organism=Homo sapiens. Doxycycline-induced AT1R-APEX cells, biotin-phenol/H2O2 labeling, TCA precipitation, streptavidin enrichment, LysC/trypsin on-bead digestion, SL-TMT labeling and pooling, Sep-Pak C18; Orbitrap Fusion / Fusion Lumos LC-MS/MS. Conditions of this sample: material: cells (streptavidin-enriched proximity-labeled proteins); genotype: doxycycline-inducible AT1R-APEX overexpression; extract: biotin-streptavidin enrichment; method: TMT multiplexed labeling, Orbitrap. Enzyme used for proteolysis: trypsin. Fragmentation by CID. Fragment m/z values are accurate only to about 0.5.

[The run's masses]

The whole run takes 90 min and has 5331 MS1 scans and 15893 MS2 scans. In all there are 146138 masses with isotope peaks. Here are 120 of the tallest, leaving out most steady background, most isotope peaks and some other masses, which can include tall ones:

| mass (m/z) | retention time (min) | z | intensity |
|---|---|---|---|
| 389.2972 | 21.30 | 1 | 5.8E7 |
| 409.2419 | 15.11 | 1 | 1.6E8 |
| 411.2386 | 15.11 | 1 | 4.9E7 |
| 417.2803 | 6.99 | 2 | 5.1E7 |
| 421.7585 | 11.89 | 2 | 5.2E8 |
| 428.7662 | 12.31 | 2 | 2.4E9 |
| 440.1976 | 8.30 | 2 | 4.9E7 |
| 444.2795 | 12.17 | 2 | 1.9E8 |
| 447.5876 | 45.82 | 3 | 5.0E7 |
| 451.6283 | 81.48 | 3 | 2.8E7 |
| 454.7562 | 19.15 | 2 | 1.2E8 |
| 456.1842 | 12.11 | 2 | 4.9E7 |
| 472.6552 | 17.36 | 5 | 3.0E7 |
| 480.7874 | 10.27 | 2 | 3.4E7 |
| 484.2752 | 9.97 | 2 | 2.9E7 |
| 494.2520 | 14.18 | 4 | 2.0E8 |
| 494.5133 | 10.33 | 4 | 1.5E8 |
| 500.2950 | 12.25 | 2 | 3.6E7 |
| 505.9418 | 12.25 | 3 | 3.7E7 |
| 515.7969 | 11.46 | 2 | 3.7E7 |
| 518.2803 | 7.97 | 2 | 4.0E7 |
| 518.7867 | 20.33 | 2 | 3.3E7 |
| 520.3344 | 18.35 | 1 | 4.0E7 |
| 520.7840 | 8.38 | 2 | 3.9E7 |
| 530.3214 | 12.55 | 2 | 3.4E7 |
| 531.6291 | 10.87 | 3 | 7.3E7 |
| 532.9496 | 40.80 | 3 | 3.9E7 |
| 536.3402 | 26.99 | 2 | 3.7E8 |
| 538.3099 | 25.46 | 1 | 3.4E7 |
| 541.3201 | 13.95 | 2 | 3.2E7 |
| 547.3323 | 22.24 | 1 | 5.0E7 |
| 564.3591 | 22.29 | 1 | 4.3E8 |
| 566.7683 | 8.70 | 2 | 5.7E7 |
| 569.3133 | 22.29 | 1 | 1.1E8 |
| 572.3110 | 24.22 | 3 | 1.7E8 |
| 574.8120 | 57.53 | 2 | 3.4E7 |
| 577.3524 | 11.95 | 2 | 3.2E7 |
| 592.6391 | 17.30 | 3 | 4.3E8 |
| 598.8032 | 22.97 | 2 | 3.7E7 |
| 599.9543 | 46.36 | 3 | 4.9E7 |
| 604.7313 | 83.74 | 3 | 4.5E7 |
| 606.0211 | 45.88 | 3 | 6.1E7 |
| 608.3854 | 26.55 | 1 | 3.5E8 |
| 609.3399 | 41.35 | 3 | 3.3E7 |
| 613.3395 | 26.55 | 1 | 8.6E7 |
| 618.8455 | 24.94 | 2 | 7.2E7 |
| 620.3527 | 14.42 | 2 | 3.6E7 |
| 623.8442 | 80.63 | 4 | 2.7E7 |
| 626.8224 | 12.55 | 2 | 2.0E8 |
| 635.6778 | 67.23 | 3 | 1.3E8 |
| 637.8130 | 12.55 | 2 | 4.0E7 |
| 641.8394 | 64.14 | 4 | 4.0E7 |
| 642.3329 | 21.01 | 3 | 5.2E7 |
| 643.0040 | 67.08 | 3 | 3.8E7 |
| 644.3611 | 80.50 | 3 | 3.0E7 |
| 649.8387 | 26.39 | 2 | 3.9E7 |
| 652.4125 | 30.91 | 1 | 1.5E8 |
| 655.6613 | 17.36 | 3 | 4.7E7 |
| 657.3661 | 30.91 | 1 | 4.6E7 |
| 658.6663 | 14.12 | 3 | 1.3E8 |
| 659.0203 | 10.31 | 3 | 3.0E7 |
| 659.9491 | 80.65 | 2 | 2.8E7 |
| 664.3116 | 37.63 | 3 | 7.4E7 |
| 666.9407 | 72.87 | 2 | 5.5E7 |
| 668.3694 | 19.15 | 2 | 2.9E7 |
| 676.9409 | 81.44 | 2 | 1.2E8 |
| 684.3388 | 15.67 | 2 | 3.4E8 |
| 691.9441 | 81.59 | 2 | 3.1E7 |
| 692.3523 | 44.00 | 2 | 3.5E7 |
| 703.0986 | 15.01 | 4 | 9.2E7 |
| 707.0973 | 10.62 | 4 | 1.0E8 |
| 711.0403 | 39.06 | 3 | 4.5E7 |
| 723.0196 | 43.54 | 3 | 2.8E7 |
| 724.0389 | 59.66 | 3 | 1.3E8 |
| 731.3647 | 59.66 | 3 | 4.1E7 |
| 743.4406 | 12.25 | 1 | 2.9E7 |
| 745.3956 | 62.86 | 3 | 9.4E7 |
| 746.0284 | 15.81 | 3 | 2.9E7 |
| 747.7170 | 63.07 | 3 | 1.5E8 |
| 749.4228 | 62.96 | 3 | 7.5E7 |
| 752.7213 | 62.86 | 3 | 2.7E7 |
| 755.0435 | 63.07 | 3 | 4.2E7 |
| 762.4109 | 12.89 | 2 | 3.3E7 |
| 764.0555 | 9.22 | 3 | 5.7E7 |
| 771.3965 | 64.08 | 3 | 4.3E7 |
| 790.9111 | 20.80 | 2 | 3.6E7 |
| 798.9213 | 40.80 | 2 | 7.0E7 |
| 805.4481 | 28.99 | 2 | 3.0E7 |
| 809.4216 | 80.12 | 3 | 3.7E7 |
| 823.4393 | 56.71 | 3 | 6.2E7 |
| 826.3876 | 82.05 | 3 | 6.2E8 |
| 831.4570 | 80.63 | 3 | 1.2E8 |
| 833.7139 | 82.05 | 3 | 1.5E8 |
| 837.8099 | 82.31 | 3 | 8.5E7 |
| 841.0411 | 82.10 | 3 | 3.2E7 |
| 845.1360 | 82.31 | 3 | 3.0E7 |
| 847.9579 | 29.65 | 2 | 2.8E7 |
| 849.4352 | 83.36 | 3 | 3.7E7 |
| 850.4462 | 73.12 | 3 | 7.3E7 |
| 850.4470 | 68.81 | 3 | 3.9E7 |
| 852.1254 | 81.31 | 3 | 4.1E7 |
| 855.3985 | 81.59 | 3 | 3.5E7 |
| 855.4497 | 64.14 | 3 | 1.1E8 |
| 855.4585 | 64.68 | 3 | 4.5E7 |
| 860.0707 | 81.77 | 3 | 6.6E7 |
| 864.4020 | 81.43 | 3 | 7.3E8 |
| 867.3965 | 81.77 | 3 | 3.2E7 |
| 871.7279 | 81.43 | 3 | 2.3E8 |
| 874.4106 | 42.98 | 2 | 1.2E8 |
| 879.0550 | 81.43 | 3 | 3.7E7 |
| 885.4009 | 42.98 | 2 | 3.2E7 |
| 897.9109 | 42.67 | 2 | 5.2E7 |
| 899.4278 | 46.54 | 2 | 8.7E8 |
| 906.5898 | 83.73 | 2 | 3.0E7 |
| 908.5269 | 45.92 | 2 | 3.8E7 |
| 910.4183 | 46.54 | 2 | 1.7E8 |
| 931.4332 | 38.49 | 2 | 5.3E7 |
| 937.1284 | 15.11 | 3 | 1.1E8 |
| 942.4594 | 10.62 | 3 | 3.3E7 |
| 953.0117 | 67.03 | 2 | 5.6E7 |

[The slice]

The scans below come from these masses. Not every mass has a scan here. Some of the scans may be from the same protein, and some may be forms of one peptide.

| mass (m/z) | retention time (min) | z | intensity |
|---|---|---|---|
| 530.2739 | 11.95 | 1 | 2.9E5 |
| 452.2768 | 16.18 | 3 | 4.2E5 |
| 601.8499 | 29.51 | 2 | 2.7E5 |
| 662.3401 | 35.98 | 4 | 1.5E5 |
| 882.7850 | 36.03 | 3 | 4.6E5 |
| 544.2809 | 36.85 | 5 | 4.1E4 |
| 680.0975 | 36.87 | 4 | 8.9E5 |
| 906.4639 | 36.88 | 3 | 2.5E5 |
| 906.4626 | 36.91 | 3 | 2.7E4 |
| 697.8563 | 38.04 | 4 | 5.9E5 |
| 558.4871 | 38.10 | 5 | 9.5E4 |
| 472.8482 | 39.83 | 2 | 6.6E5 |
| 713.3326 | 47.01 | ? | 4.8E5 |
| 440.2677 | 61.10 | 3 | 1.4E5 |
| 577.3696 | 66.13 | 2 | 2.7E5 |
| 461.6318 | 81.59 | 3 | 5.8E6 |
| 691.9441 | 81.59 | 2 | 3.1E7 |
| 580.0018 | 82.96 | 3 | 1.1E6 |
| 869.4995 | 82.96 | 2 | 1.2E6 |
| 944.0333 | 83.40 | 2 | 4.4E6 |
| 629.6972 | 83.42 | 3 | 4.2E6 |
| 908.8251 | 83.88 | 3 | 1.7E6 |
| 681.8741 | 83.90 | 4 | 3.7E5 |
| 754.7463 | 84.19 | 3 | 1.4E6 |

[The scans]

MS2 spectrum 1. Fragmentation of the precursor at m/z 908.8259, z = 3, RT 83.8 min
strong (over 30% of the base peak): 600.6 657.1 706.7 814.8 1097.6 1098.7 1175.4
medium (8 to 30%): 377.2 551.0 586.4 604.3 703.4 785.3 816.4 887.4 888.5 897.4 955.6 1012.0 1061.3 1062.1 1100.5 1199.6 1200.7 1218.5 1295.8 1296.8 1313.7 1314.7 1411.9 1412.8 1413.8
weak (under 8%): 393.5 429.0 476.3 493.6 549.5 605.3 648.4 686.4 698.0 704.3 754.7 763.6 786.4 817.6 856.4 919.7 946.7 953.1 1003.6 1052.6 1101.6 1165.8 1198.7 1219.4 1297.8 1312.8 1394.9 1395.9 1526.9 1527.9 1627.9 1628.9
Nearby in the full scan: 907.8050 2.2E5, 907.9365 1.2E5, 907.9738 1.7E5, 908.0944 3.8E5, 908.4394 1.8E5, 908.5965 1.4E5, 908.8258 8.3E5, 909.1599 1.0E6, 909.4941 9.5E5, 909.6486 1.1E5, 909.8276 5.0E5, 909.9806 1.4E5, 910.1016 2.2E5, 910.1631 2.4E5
Peptide: [+229.1629]-DGVANVAEDVLVDTPIALVQVSDR, probability 0.99
Protein: Protocadherin-7 (PCDH7, O60245)
Ion assignments: y3 = 377.2 | y4 = 476.3 | y10^2 = 549.5 | b9^2 = 551.0 | y5-H2O = 586.4 | y5 = 604.3 | y5 iso1 = 605.3 | y12-H2O^2 = 648.4 | y12^2 = 657.1 | y6 = 703.4 | y6 iso1 = 704.3 | y13^2 or b12^2 = 706.7 | y14^2 = 763.6 | b6 = 785.3 | b6 iso1 = 786.4 | b14^2 = 814.8 | y7 = 816.4 | y7 iso1 = 817.6 | b7 = 856.4 | y8 = 887.4 | y8 iso1 = 888.5 | b16^2 = 919.7 | b19^2 = 1061.3 | y10 = 1097.6 | y10 iso1 = 1098.7 | b9 = 1100.5 | b9 iso1 = 1101.6 | b21-H2O^2 = 1165.8 | y11 = 1198.7 | b10 = 1199.6 | b10 iso1 = 1200.7 | b22^2 = 1218.5 | b11-NH3 or y12-H2O = 1295.8 | b11 = 1312.8 | y12 = 1313.7 | b12 = 1411.9 | y13 = 1412.8 | y13 iso1 = 1413.8 | b13 = 1526.9 | b13 iso1 = 1527.9 | b14 = 1627.9

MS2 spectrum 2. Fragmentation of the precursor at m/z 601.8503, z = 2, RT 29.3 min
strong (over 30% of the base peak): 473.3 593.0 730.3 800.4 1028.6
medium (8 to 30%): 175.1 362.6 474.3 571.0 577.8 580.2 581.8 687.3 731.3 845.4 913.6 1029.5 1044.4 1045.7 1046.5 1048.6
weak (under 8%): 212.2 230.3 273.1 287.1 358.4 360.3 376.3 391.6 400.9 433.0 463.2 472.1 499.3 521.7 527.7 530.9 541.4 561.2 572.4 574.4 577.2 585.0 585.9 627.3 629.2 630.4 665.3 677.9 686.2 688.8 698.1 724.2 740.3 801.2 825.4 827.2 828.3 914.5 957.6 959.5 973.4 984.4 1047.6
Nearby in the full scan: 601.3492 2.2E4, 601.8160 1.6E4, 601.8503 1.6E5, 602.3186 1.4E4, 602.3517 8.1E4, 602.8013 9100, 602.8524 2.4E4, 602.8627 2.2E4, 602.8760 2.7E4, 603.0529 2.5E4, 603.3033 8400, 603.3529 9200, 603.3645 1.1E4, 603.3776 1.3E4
Peptide: [+229.1629]-GADTILLDR, probability 0.99
Protein: Phospholipid-transporting ATPase ID (ATP8B2, P98198)
Ion assignments: y1 = 175.1 | y2-NH3 = 273.1 | b1 = 287.1 | b3 = 473.3 | b3 iso1 = 474.3 | y4-NH3 = 499.3 | b4 = 574.4 | parent-H2O^2 = 593.0 | y5 = 629.2 | b5 = 687.3 | y6 = 730.3 | y6 iso1 = 731.3 | b6 = 800.4 | b6 iso1 = 801.2 | y7 = 845.4 | b7 = 913.6 | b7 iso1 = 914.5 | b8 = 1028.6 | b8 iso1 = 1029.5

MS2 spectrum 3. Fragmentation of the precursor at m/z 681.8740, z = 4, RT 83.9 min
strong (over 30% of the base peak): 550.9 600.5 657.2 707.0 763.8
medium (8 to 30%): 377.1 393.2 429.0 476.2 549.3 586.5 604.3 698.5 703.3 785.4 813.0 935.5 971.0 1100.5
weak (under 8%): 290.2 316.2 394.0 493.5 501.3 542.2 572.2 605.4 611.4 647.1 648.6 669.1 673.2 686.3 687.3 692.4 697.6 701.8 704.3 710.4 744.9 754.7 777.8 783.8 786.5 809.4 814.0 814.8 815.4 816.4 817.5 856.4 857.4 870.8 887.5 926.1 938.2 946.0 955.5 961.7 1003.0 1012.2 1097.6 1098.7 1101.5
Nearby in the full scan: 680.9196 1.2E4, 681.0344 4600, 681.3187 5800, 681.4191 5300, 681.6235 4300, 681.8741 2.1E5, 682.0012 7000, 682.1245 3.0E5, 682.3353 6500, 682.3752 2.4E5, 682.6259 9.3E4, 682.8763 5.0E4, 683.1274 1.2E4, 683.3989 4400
The same neutral mass as scan 1, at another charge and at about the same time. Shared peaks include that scan's y4, y5, y6, y7, y8, y10, y10^2 and y12^2.
Peptide: [+229.1629]-DGVANVAEDVLVDTPIALVQVSDR, probability 0.99
Protein: Protocadherin-7 (PCDH7, O60245)
Ion assignments: y2 = 290.2 | y3 = 377.1 | b6^2 = 393.2 | y4 = 476.2 | b3 = 501.3 | y10^2 = 549.3 | b9^2 = 550.9 | b4 = 572.2 | b10^2 = 600.5 | y5 = 604.3 | y5 iso1 = 605.4 | y12^2 = 657.2 | y6 = 703.3 | y6 iso1 = 704.3 | y13^2 = 707.0 | b13^2 or y14^2 = 763.8 | b6 = 785.4 | b6 iso1 = 786.5 | y15^2 = 813.0 | y7 = 816.4 | b7 = 856.4 | y8 = 887.5 | y17^2 = 935.5 | y18^2 = 971.0 | y10 = 1097.6 | b9 = 1100.5 | b9 iso1 = 1101.5

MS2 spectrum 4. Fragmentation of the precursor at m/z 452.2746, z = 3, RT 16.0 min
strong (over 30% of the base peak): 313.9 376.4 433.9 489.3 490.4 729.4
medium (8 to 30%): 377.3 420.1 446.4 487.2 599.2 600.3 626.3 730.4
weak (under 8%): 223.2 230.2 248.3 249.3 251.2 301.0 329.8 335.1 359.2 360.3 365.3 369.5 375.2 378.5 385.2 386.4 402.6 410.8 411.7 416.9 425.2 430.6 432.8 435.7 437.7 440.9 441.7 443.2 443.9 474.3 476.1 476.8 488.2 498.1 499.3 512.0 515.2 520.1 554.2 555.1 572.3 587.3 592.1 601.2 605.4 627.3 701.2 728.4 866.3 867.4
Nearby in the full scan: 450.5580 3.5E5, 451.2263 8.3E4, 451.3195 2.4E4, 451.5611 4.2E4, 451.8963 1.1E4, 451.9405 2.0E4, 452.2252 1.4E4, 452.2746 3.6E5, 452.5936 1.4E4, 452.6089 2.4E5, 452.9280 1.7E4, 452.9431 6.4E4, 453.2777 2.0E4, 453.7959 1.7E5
Peptide: [+229.1629]-EQLEHIK[+229.1629], probability 0.99
Protein: Tyrosine-protein kinase CSK (CSK, P41240)
Ion assignments: y3^2 = 313.9 | b4^2 = 365.3 | y1 = 376.4 | y1 iso1 = 377.3 | b5^2 = 433.9 | parent-H2O^3 = 446.4 | b2 = 487.2 | b2 iso1 = 488.2 | y2 = 489.3 | b3 = 600.3 | b3 iso1 = 601.2 | y3 = 626.3 | b4 = 729.4 | b4 iso1 = 730.4 | b5 = 866.3 | b5 iso1 = 867.4

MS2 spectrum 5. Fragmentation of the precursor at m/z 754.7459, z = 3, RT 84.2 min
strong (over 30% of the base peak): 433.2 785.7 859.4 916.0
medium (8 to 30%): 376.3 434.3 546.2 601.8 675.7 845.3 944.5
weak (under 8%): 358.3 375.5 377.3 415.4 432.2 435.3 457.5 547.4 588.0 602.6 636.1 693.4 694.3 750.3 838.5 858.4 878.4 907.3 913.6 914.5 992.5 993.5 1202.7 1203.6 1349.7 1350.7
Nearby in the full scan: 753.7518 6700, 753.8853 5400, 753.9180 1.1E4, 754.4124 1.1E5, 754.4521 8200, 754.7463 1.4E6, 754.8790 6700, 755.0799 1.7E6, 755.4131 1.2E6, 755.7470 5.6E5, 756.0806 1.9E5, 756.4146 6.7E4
Peptide: [+229.1629]-FNNC[+57.0215]LNPLFYGFLGK[+229.1629], probability 0.99
Protein: Type-1 angiotensin II receptor (AGTR1, P30556)
Ion assignments: y1 = 376.3 | b1 = 377.3 | y2 = 433.2 | y2 iso1 = 434.3 | y3 = 546.2 | b8^2 = 601.8 | y9^2 = 636.1 | b9^2 = 675.7 | b11^2 = 785.7 | y6 = 913.6 | y6 iso1 = 914.5 | b6 = 992.5 | b6 iso1 = 993.5 | b8 = 1202.7 | b8 iso1 = 1203.6 | b9 = 1349.7

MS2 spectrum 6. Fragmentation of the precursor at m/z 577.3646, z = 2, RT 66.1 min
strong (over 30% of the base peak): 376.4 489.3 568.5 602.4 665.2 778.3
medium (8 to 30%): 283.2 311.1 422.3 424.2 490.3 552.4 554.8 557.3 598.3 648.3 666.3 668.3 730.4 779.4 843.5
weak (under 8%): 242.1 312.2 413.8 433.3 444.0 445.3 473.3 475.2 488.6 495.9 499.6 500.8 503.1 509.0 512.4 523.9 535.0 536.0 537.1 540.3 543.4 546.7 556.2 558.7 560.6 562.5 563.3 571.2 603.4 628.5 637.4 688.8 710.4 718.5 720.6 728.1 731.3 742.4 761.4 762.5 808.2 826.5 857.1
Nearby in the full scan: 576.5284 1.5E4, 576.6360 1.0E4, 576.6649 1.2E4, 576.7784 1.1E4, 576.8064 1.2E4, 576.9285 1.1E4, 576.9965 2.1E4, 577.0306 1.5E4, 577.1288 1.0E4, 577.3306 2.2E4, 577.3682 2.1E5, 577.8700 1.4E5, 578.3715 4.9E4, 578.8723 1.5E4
Peptide: YFLQLLK[+229.1629], probability 0.99
Protein: Type-1 angiotensin II receptor (AGTR1, P30556)
Ion assignments: a2 = 283.2 | b2 = 311.1 | y1 = 376.4 | y5^2 = 422.3 | b3 = 424.2 | y2 = 489.3 | y2 iso1 = 490.3 | b4 = 552.4 | parent-H2O^2 = 568.5 | y3 = 602.4 | y3 iso1 = 603.4 | b5-NH3 = 648.3 | b5 = 665.2 | b5 iso1 = 666.3 | y4 = 730.4 | y4 iso1 = 731.3 | b6-NH3 = 761.4 | b6 = 778.3 | b6 iso1 = 779.4 | y5-NH3 = 826.5 | y5 = 843.5

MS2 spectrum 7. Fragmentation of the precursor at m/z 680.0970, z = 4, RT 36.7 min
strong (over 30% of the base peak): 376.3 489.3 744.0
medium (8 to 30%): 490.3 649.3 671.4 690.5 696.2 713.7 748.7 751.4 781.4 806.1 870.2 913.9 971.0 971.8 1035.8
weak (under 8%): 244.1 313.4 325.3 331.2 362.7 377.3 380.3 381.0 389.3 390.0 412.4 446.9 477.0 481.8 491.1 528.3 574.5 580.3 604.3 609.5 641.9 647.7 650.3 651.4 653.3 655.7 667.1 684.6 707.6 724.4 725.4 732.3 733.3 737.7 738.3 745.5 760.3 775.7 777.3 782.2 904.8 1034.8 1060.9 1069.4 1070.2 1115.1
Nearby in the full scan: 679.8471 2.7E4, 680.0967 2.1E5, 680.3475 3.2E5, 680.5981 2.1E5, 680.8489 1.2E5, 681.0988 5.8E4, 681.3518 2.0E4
Peptide: [+229.1629]-AAGVPVVEGYHGEDQSDQC[+57.0215]LK[+229.1629], probability 0.99
Protein: Methylcrotonoyl-CoA carboxylase subunit alpha, mitochondrial (MCCC1, Q96RQ3)
Ion assignments: y3^2 = 325.3 | y1 = 376.3 | y1 iso1 = 377.3 | y4^2 = 389.3 | y2 = 489.3 | y2 iso1 = 490.3 | b4 = 528.3 | y3 = 649.3 | y3 iso1 = 650.3 | b6 = 724.4 | b6 iso1 = 725.4 | b13^2 = 748.7 | b14^2 = 806.1 | b15^2 = 870.2 | b16^2 = 913.9 | b17^2 = 971.0 | b19^2 = 1115.1

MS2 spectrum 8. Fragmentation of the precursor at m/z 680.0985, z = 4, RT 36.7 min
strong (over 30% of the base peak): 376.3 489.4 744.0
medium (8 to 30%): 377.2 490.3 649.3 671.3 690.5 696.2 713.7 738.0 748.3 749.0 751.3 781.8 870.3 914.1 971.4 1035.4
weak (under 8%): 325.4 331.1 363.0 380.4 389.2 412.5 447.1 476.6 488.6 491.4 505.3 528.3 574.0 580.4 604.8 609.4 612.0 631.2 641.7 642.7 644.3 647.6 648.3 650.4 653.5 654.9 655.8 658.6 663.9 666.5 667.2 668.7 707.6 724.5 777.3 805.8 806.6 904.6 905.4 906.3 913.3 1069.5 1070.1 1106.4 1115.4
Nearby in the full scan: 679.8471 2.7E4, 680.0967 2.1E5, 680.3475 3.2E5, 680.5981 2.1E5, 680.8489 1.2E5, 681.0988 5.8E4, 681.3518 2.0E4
The same precursor as scan 7 and at about the same time. The peaks in common include scan 7's b4, b6, b13^2, b15^2, b17^2, y1, y2 and y3.
Peptide: [+229.1629]-AAGVPVVEGYHGEDQSDQC[+57.0215]LK[+229.1629], probability 0.99
Protein: Methylcrotonoyl-CoA carboxylase subunit alpha, mitochondrial (MCCC1, Q96RQ3)
Ion assignments: y1 = 376.3 | y1 iso1 = 377.2 | y2 = 489.4 | y2 iso1 = 490.3 | b4 = 528.3 | y3 = 649.3 | y3 iso1 = 650.4 | b6 = 724.5 | b13^2 = 748.3 | y4 = 777.3 | b15^2 = 870.3 | b17^2 = 971.4 | b18^2 = 1035.4

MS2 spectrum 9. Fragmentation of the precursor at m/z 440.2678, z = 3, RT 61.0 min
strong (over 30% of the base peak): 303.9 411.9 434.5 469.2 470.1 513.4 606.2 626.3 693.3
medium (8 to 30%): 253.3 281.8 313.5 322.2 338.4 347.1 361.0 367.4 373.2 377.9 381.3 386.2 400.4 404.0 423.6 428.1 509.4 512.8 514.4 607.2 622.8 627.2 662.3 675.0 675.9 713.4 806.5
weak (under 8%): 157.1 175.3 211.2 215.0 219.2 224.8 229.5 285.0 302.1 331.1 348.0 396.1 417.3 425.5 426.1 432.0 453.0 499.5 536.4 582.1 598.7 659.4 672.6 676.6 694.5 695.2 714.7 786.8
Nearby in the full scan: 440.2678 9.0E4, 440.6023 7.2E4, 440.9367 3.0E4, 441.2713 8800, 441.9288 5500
Peptide: [+229.1629]-AVILSHFFR, probability 0.99
Protein: STE20-related kinase adapter protein beta (STRADB, Q9C0K7)
Ion assignments: y1-H2O = 157.1 | y1 = 175.3 | y4^2 = 303.9 | y2 = 322.2 | y5^2 = 347.1 | b2 = 400.4 | y6^2 = 404.0 | parent-H2O^3 = 434.5 | y3 = 469.2 | b7^2 = 499.5 | b3 = 513.4 | b3 iso1 = 514.4 | y4 = 606.2 | b4 = 626.3 | b4 iso1 = 627.2 | y5 = 693.3 | y5 iso1 = 694.5 | b5 = 713.4 | y6 = 806.5

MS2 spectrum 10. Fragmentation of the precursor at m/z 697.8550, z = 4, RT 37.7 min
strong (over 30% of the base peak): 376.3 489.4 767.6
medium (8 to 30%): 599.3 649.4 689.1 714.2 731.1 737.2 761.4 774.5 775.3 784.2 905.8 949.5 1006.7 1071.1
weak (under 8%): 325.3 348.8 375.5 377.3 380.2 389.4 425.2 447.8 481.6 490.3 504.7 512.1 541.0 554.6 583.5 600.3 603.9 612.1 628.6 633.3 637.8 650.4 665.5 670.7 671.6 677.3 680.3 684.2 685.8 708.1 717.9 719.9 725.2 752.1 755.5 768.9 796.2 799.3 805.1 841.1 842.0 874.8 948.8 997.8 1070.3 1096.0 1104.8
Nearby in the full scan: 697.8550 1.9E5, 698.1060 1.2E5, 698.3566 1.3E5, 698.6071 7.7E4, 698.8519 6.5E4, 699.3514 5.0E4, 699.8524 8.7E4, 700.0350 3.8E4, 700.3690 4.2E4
Compared with scan 8, the neutral mass is about 71.03 Da heavier. Shared peaks include scan 8's y1, y2 and y3. Shifted by that mass, divided by the ion's charge: that scan's b4 to 599.3 (b5 here), b13^2 to 784.2 (b14^2 here), b15^2 to 905.8 (b16^2 here), b17^2 to 1006.7 (b18^2 here).
Peptide: [+229.1629]-AAAGVPVVEGYHGEDQSDQC[+57.0215]LK[+229.1629], probability 0.99
Protein: Methylcrotonoyl-CoA carboxylase subunit alpha, mitochondrial (MCCC1, Q96RQ3)
Ion assignments: y1 = 376.3 | y1 iso1 = 377.3 | y2 = 489.4 | b5 = 599.3 | b5 iso1 = 600.3 | y3 = 649.4 | y3 iso1 = 650.4 | a7 or b20^3 = 767.6 | b14^2 = 784.2 | b16^2 = 905.8 | b17^2 = 949.5 | b18^2 = 1006.7

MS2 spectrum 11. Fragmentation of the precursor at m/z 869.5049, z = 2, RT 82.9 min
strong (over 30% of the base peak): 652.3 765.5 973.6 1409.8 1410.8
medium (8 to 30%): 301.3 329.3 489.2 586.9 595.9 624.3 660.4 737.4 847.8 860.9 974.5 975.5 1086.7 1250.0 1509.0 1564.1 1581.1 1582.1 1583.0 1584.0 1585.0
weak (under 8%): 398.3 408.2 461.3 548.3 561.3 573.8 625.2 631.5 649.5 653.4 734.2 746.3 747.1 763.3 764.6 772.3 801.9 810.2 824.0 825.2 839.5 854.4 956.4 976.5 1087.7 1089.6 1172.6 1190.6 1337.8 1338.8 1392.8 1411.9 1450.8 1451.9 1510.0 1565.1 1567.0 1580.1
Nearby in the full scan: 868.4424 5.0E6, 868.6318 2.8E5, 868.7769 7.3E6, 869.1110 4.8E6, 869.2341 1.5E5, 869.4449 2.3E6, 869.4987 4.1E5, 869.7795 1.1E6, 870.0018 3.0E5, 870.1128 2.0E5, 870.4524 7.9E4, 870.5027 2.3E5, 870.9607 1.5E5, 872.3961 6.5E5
Peptide: [+229.1629]-VC[+57.0215]YLPLNTFLLR, probability 0.99
Protein: FERM, ARHGEF and pleckstrin domain-containing protein 1 (FARP1, Q9Y4F1)
Ion assignments: a1 = 301.3 | b1 = 329.3 | a2 = 461.3 | b2 = 489.2 | y4 = 548.3 | a3 = 624.3 | y5-H2O = 631.5 | y5 = 649.5 | b3 = 652.3 | b3 iso1 = 653.4 | a4 = 737.4 | y6-NH3 = 746.3 | y6 = 763.3 | b4 = 765.5 | y8 = 973.6 | y8 iso1 = 974.5 | y9 = 1086.7 | y9 iso1 = 1087.7 | b7 = 1089.6 | b8-H2O = 1172.6 | b8 = 1190.6 | y10 = 1250.0 | b9 = 1337.8 | b9 iso1 = 1338.8 | y11-NH3 = 1392.8 | y11 = 1409.8 | y11 iso1 = 1410.8 | b10 = 1450.8 | b10 iso1 = 1451.9 | b11 = 1564.1 | b11 iso1 = 1565.1

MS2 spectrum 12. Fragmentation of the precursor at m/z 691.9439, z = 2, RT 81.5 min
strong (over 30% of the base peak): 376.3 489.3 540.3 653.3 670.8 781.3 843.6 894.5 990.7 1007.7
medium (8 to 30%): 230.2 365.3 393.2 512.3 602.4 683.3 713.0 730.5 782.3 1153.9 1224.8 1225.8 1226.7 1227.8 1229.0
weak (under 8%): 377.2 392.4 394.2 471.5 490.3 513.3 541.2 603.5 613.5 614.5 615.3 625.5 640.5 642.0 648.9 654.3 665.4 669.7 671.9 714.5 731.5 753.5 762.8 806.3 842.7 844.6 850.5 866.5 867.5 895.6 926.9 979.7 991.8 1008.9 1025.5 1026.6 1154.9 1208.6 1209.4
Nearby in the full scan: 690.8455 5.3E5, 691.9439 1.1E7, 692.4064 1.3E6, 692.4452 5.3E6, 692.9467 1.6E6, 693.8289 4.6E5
Relative to scan 6, this peptide measures about 229.16 Da heavier. Recurring here: that scan's y1, y2, y3, y4 and y5. Shifted by that mass: scan 6's b2 to 540.3, b3 to 653.3, b4 to 781.3, b5 to 894.5, b6 to 1007.7.
Peptide: [+229.1629]-YFLQLLK[+229.1629], probability 0.99
Protein: Type-1 angiotensin II receptor (AGTR1, P30556)
Ion assignments: a1 = 365.3 | y1 = 376.3 | y1 iso1 = 377.2 | b1 = 393.2 | b1 iso1 = 394.2 | y2 = 489.3 | y2 iso1 = 490.3 | a2 = 512.3 | b2 = 540.3 | b2 iso1 = 541.2 | y3 = 602.4 | y3 iso1 = 603.5 | b3 = 653.3 | b3 iso1 = 654.3 | y4 = 730.5 | y4 iso1 = 731.5 | a4 = 753.5 | b4 = 781.3 | b4 iso1 = 782.3 | y5 = 843.6 | y5 iso1 = 844.6 | a5 = 866.5 | b5 = 894.5 | b5 iso1 = 895.6 | a6 = 979.7 | y6 = 990.7 | y6 iso1 = 991.8 | b6 = 1007.7

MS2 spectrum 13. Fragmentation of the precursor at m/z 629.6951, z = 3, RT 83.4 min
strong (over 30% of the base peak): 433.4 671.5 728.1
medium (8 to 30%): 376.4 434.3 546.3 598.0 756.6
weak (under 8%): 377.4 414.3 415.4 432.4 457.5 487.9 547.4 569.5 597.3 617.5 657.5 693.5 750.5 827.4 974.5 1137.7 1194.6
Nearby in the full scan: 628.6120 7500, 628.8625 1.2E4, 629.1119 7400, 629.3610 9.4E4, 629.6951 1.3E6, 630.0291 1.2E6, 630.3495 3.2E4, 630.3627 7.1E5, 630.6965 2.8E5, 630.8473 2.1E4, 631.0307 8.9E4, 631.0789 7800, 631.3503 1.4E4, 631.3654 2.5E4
Relative to scan 5, the neutral mass is about 375.15 Da lighter. The peaks in common include scan 5's y1, y2 and y3. Shifted by that mass, divided by the ion's charge: that scan's b8 to 827.4 (b5 here), b9 to 974.5 (b6 here), b9^2 to 487.9 (b6^2 here), b11^2 to 598.0 (b8^2 here).
Peptide: [+229.1629]-C[+57.0215]LNPLFYGFLGK[+229.1629], probability 0.99
Protein: Type-1 angiotensin II receptor (AGTR1, P30556)
Ion assignments: y1 = 376.4 | y1 iso1 = 377.4 | y2 = 433.4 | y2 iso1 = 434.3 | b6^2 = 487.9 | y3 = 546.3 | y3 iso1 = 547.4 | b7^2 = 569.5 | b8^2 = 598.0 | b9^2 = 671.5 | y4 = 693.5 | b10^2 = 728.1 | y5 = 750.5 | b11^2 = 756.6 | b5 = 827.4 | b6 = 974.5 | b7 = 1137.7 | b8 = 1194.6

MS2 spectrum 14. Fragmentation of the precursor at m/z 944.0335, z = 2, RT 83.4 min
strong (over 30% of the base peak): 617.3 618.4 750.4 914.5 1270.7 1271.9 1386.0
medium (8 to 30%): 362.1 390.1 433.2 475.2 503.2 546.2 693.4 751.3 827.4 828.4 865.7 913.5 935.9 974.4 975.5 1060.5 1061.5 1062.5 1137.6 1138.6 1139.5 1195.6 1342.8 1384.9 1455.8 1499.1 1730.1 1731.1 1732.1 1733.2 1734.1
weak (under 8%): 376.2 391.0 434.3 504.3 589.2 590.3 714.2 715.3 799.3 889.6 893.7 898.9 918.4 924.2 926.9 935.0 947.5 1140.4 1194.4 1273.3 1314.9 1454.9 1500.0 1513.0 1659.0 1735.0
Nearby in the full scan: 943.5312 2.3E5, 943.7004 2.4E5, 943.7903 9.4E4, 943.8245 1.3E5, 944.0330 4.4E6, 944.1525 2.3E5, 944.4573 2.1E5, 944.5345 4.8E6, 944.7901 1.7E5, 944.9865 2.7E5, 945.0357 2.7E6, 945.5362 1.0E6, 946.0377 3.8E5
The same neutral mass as scan 13, in a different charge state and at about the same time. The peaks in common include that scan's b6, b7, b8, y1, y2, y3, y4 and y5.
Peptide: [+229.1629]-C[+57.0215]LNPLFYGFLGK[+229.1629], probability 0.99
Protein: Type-1 angiotensin II receptor (AGTR1, P30556)
Ion assignments: a1 = 362.1 | y1 = 376.2 | b1 = 390.1 | b1 iso1 = 391.0 | y2 = 433.2 | y2 iso1 = 434.3 | a2 = 475.2 | b2 = 503.2 | b2 iso1 = 504.3 | y3 = 546.2 | a3 = 589.2 | b3 = 617.3 | b3 iso1 = 618.4 | y4 = 693.4 | b4 = 714.2 | y5 = 750.4 | a5 = 799.3 | b5 = 827.4 | y6 = 913.5 | parent-H2O^2 = 935.0 | b6 = 974.4 | y7 = 1060.5 | b7 = 1137.6 | b8 = 1194.4 | y9 = 1270.7 | y10 = 1384.9 | b10 = 1454.9

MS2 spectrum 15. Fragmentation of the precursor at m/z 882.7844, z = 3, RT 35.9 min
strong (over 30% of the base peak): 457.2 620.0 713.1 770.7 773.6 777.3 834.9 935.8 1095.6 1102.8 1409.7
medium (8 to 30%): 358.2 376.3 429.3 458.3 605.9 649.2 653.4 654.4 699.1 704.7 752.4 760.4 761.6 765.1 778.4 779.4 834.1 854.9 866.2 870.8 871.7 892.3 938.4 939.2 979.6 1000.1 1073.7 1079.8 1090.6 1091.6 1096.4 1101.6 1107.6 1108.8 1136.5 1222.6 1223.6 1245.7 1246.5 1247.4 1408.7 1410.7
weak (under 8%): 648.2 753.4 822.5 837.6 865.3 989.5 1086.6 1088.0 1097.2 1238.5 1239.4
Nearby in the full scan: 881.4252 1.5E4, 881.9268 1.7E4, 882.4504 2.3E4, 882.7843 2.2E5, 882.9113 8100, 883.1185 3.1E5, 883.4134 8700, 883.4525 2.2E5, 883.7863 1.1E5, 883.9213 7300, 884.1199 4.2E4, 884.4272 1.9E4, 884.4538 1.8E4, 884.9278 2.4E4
Compared with scan 7, this peptide measures about 71.03 Da lighter. Shared peaks include that scan's y1 and y3. Shifted by that mass, divided by the ion's charge: scan 7's b4 to 457.2 (b3 here), b6 to 653.4 (b5 here), b13^2 to 713.1 (b12^2 here), b14^2 to 770.7 (b13^2 here), b15^2 to 834.9 (b14^2 here).
Peptide: [+229.1629]-AGVPVVEGYHGEDQSDQC[+57.0215]LK[+229.1629], probability 0.99
Protein: Methylcrotonoyl-CoA carboxylase subunit alpha, mitochondrial (MCCC1, Q96RQ3)
Ion assignments: b2 = 358.2 | y1 = 376.3 | a3 = 429.3 | b3 = 457.2 | b3 iso1 = 458.3 | b10^2 = 620.0 | b11^2 = 648.2 | y3 = 649.2 | b5 = 653.4 | b5 iso1 = 654.4 | y10^2 = 704.7 | b12^2 = 713.1 | b6 = 752.4 | b6 iso1 = 753.4 | y4-NH3 = 760.4 | b13-H2O^2 = 761.6 | b13^2 = 770.7 | y11^2 = 773.6 | y4 = 777.3 | y4 iso1 = 778.4 | b14^2 = 834.9 | y12^2 = 854.9 | y5 = 892.3 | b16^2 = 935.8 | b8 = 938.4 | y6 = 979.6 | b18^2 = 1079.8 | y17-H2O^2 = 1086.6 | y17^2 = 1095.6 | b9 = 1101.6 | y7 = 1107.6 | y7 iso1 = 1108.8 | y8 = 1222.6 | b10 = 1238.5 | y10 = 1408.7

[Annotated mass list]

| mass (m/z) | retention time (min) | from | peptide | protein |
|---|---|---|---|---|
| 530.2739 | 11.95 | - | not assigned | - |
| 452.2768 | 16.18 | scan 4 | [+229.1629]-EQLEHIK[+229.1629] | CSK |
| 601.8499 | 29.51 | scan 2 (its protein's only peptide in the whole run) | [+229.1629]-GADTILLDR | ATP8B2 (rests on one peptide) |
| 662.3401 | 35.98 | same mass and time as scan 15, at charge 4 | [+229.1629]-AGVPVVEGYHGEDQSDQC[+57.0215]LK[+229.1629] | MCCC1 |
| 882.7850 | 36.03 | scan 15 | [+229.1629]-AGVPVVEGYHGEDQSDQC[+57.0215]LK[+229.1629] | MCCC1 |
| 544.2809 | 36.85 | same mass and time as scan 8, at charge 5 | [+229.1629]-AAGVPVVEGYHGEDQSDQC[+57.0215]LK[+229.1629] | MCCC1 |
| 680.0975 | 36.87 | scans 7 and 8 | [+229.1629]-AAGVPVVEGYHGEDQSDQC[+57.0215]LK[+229.1629] | MCCC1 |
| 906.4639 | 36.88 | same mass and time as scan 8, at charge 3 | [+229.1629]-AAGVPVVEGYHGEDQSDQC[+57.0215]LK[+229.1629] | MCCC1 |
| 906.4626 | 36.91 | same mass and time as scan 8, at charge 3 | [+229.1629]-AAGVPVVEGYHGEDQSDQC[+57.0215]LK[+229.1629] | MCCC1 |
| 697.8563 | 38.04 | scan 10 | [+229.1629]-AAAGVPVVEGYHGEDQSDQC[+57.0215]LK[+229.1629] | MCCC1 |
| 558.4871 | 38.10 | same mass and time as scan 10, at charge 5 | [+229.1629]-AAAGVPVVEGYHGEDQSDQC[+57.0215]LK[+229.1629] | MCCC1 |
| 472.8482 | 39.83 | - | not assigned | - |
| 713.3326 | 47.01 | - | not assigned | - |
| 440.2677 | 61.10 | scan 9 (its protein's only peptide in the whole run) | [+229.1629]-AVILSHFFR | STRADB (rests on one peptide) |
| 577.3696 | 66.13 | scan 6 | YFLQLLK[+229.1629] | AGTR1 |
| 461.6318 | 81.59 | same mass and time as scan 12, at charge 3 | [+229.1629]-YFLQLLK[+229.1629] | AGTR1 |
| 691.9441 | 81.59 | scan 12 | [+229.1629]-YFLQLLK[+229.1629] | AGTR1 |
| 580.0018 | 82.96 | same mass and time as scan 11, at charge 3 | [+229.1629]-VC[+57.0215]YLPLNTFLLR | FARP1 |
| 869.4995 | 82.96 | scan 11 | [+229.1629]-VC[+57.0215]YLPLNTFLLR | FARP1 |
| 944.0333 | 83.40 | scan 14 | [+229.1629]-C[+57.0215]LNPLFYGFLGK[+229.1629] | AGTR1 |
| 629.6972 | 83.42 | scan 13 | [+229.1629]-C[+57.0215]LNPLFYGFLGK[+229.1629] | AGTR1 |
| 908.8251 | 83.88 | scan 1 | [+229.1629]-DGVANVAEDVLVDTPIALVQVSDR | PCDH7 |
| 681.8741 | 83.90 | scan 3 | [+229.1629]-DGVANVAEDVLVDTPIALVQVSDR | PCDH7 |
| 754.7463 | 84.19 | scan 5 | [+229.1629]-FNNC[+57.0215]LNPLFYGFLGK[+229.1629] | AGTR1 |

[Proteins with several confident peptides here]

- Scans 5, 6, 12, 13 and 14: 3 peptides of Type-1 angiotensin II receptor (AGTR1, P30556). These scans cover residues 293-307 and 312-318 of its 359 residues.
- Scans 7, 8, 10 and 15: 3 peptides of Methylcrotonoyl-CoA carboxylase subunit alpha, mitochondrial (MCCC1, Q96RQ3). These scans cover residues 171-192 of its 725 residues.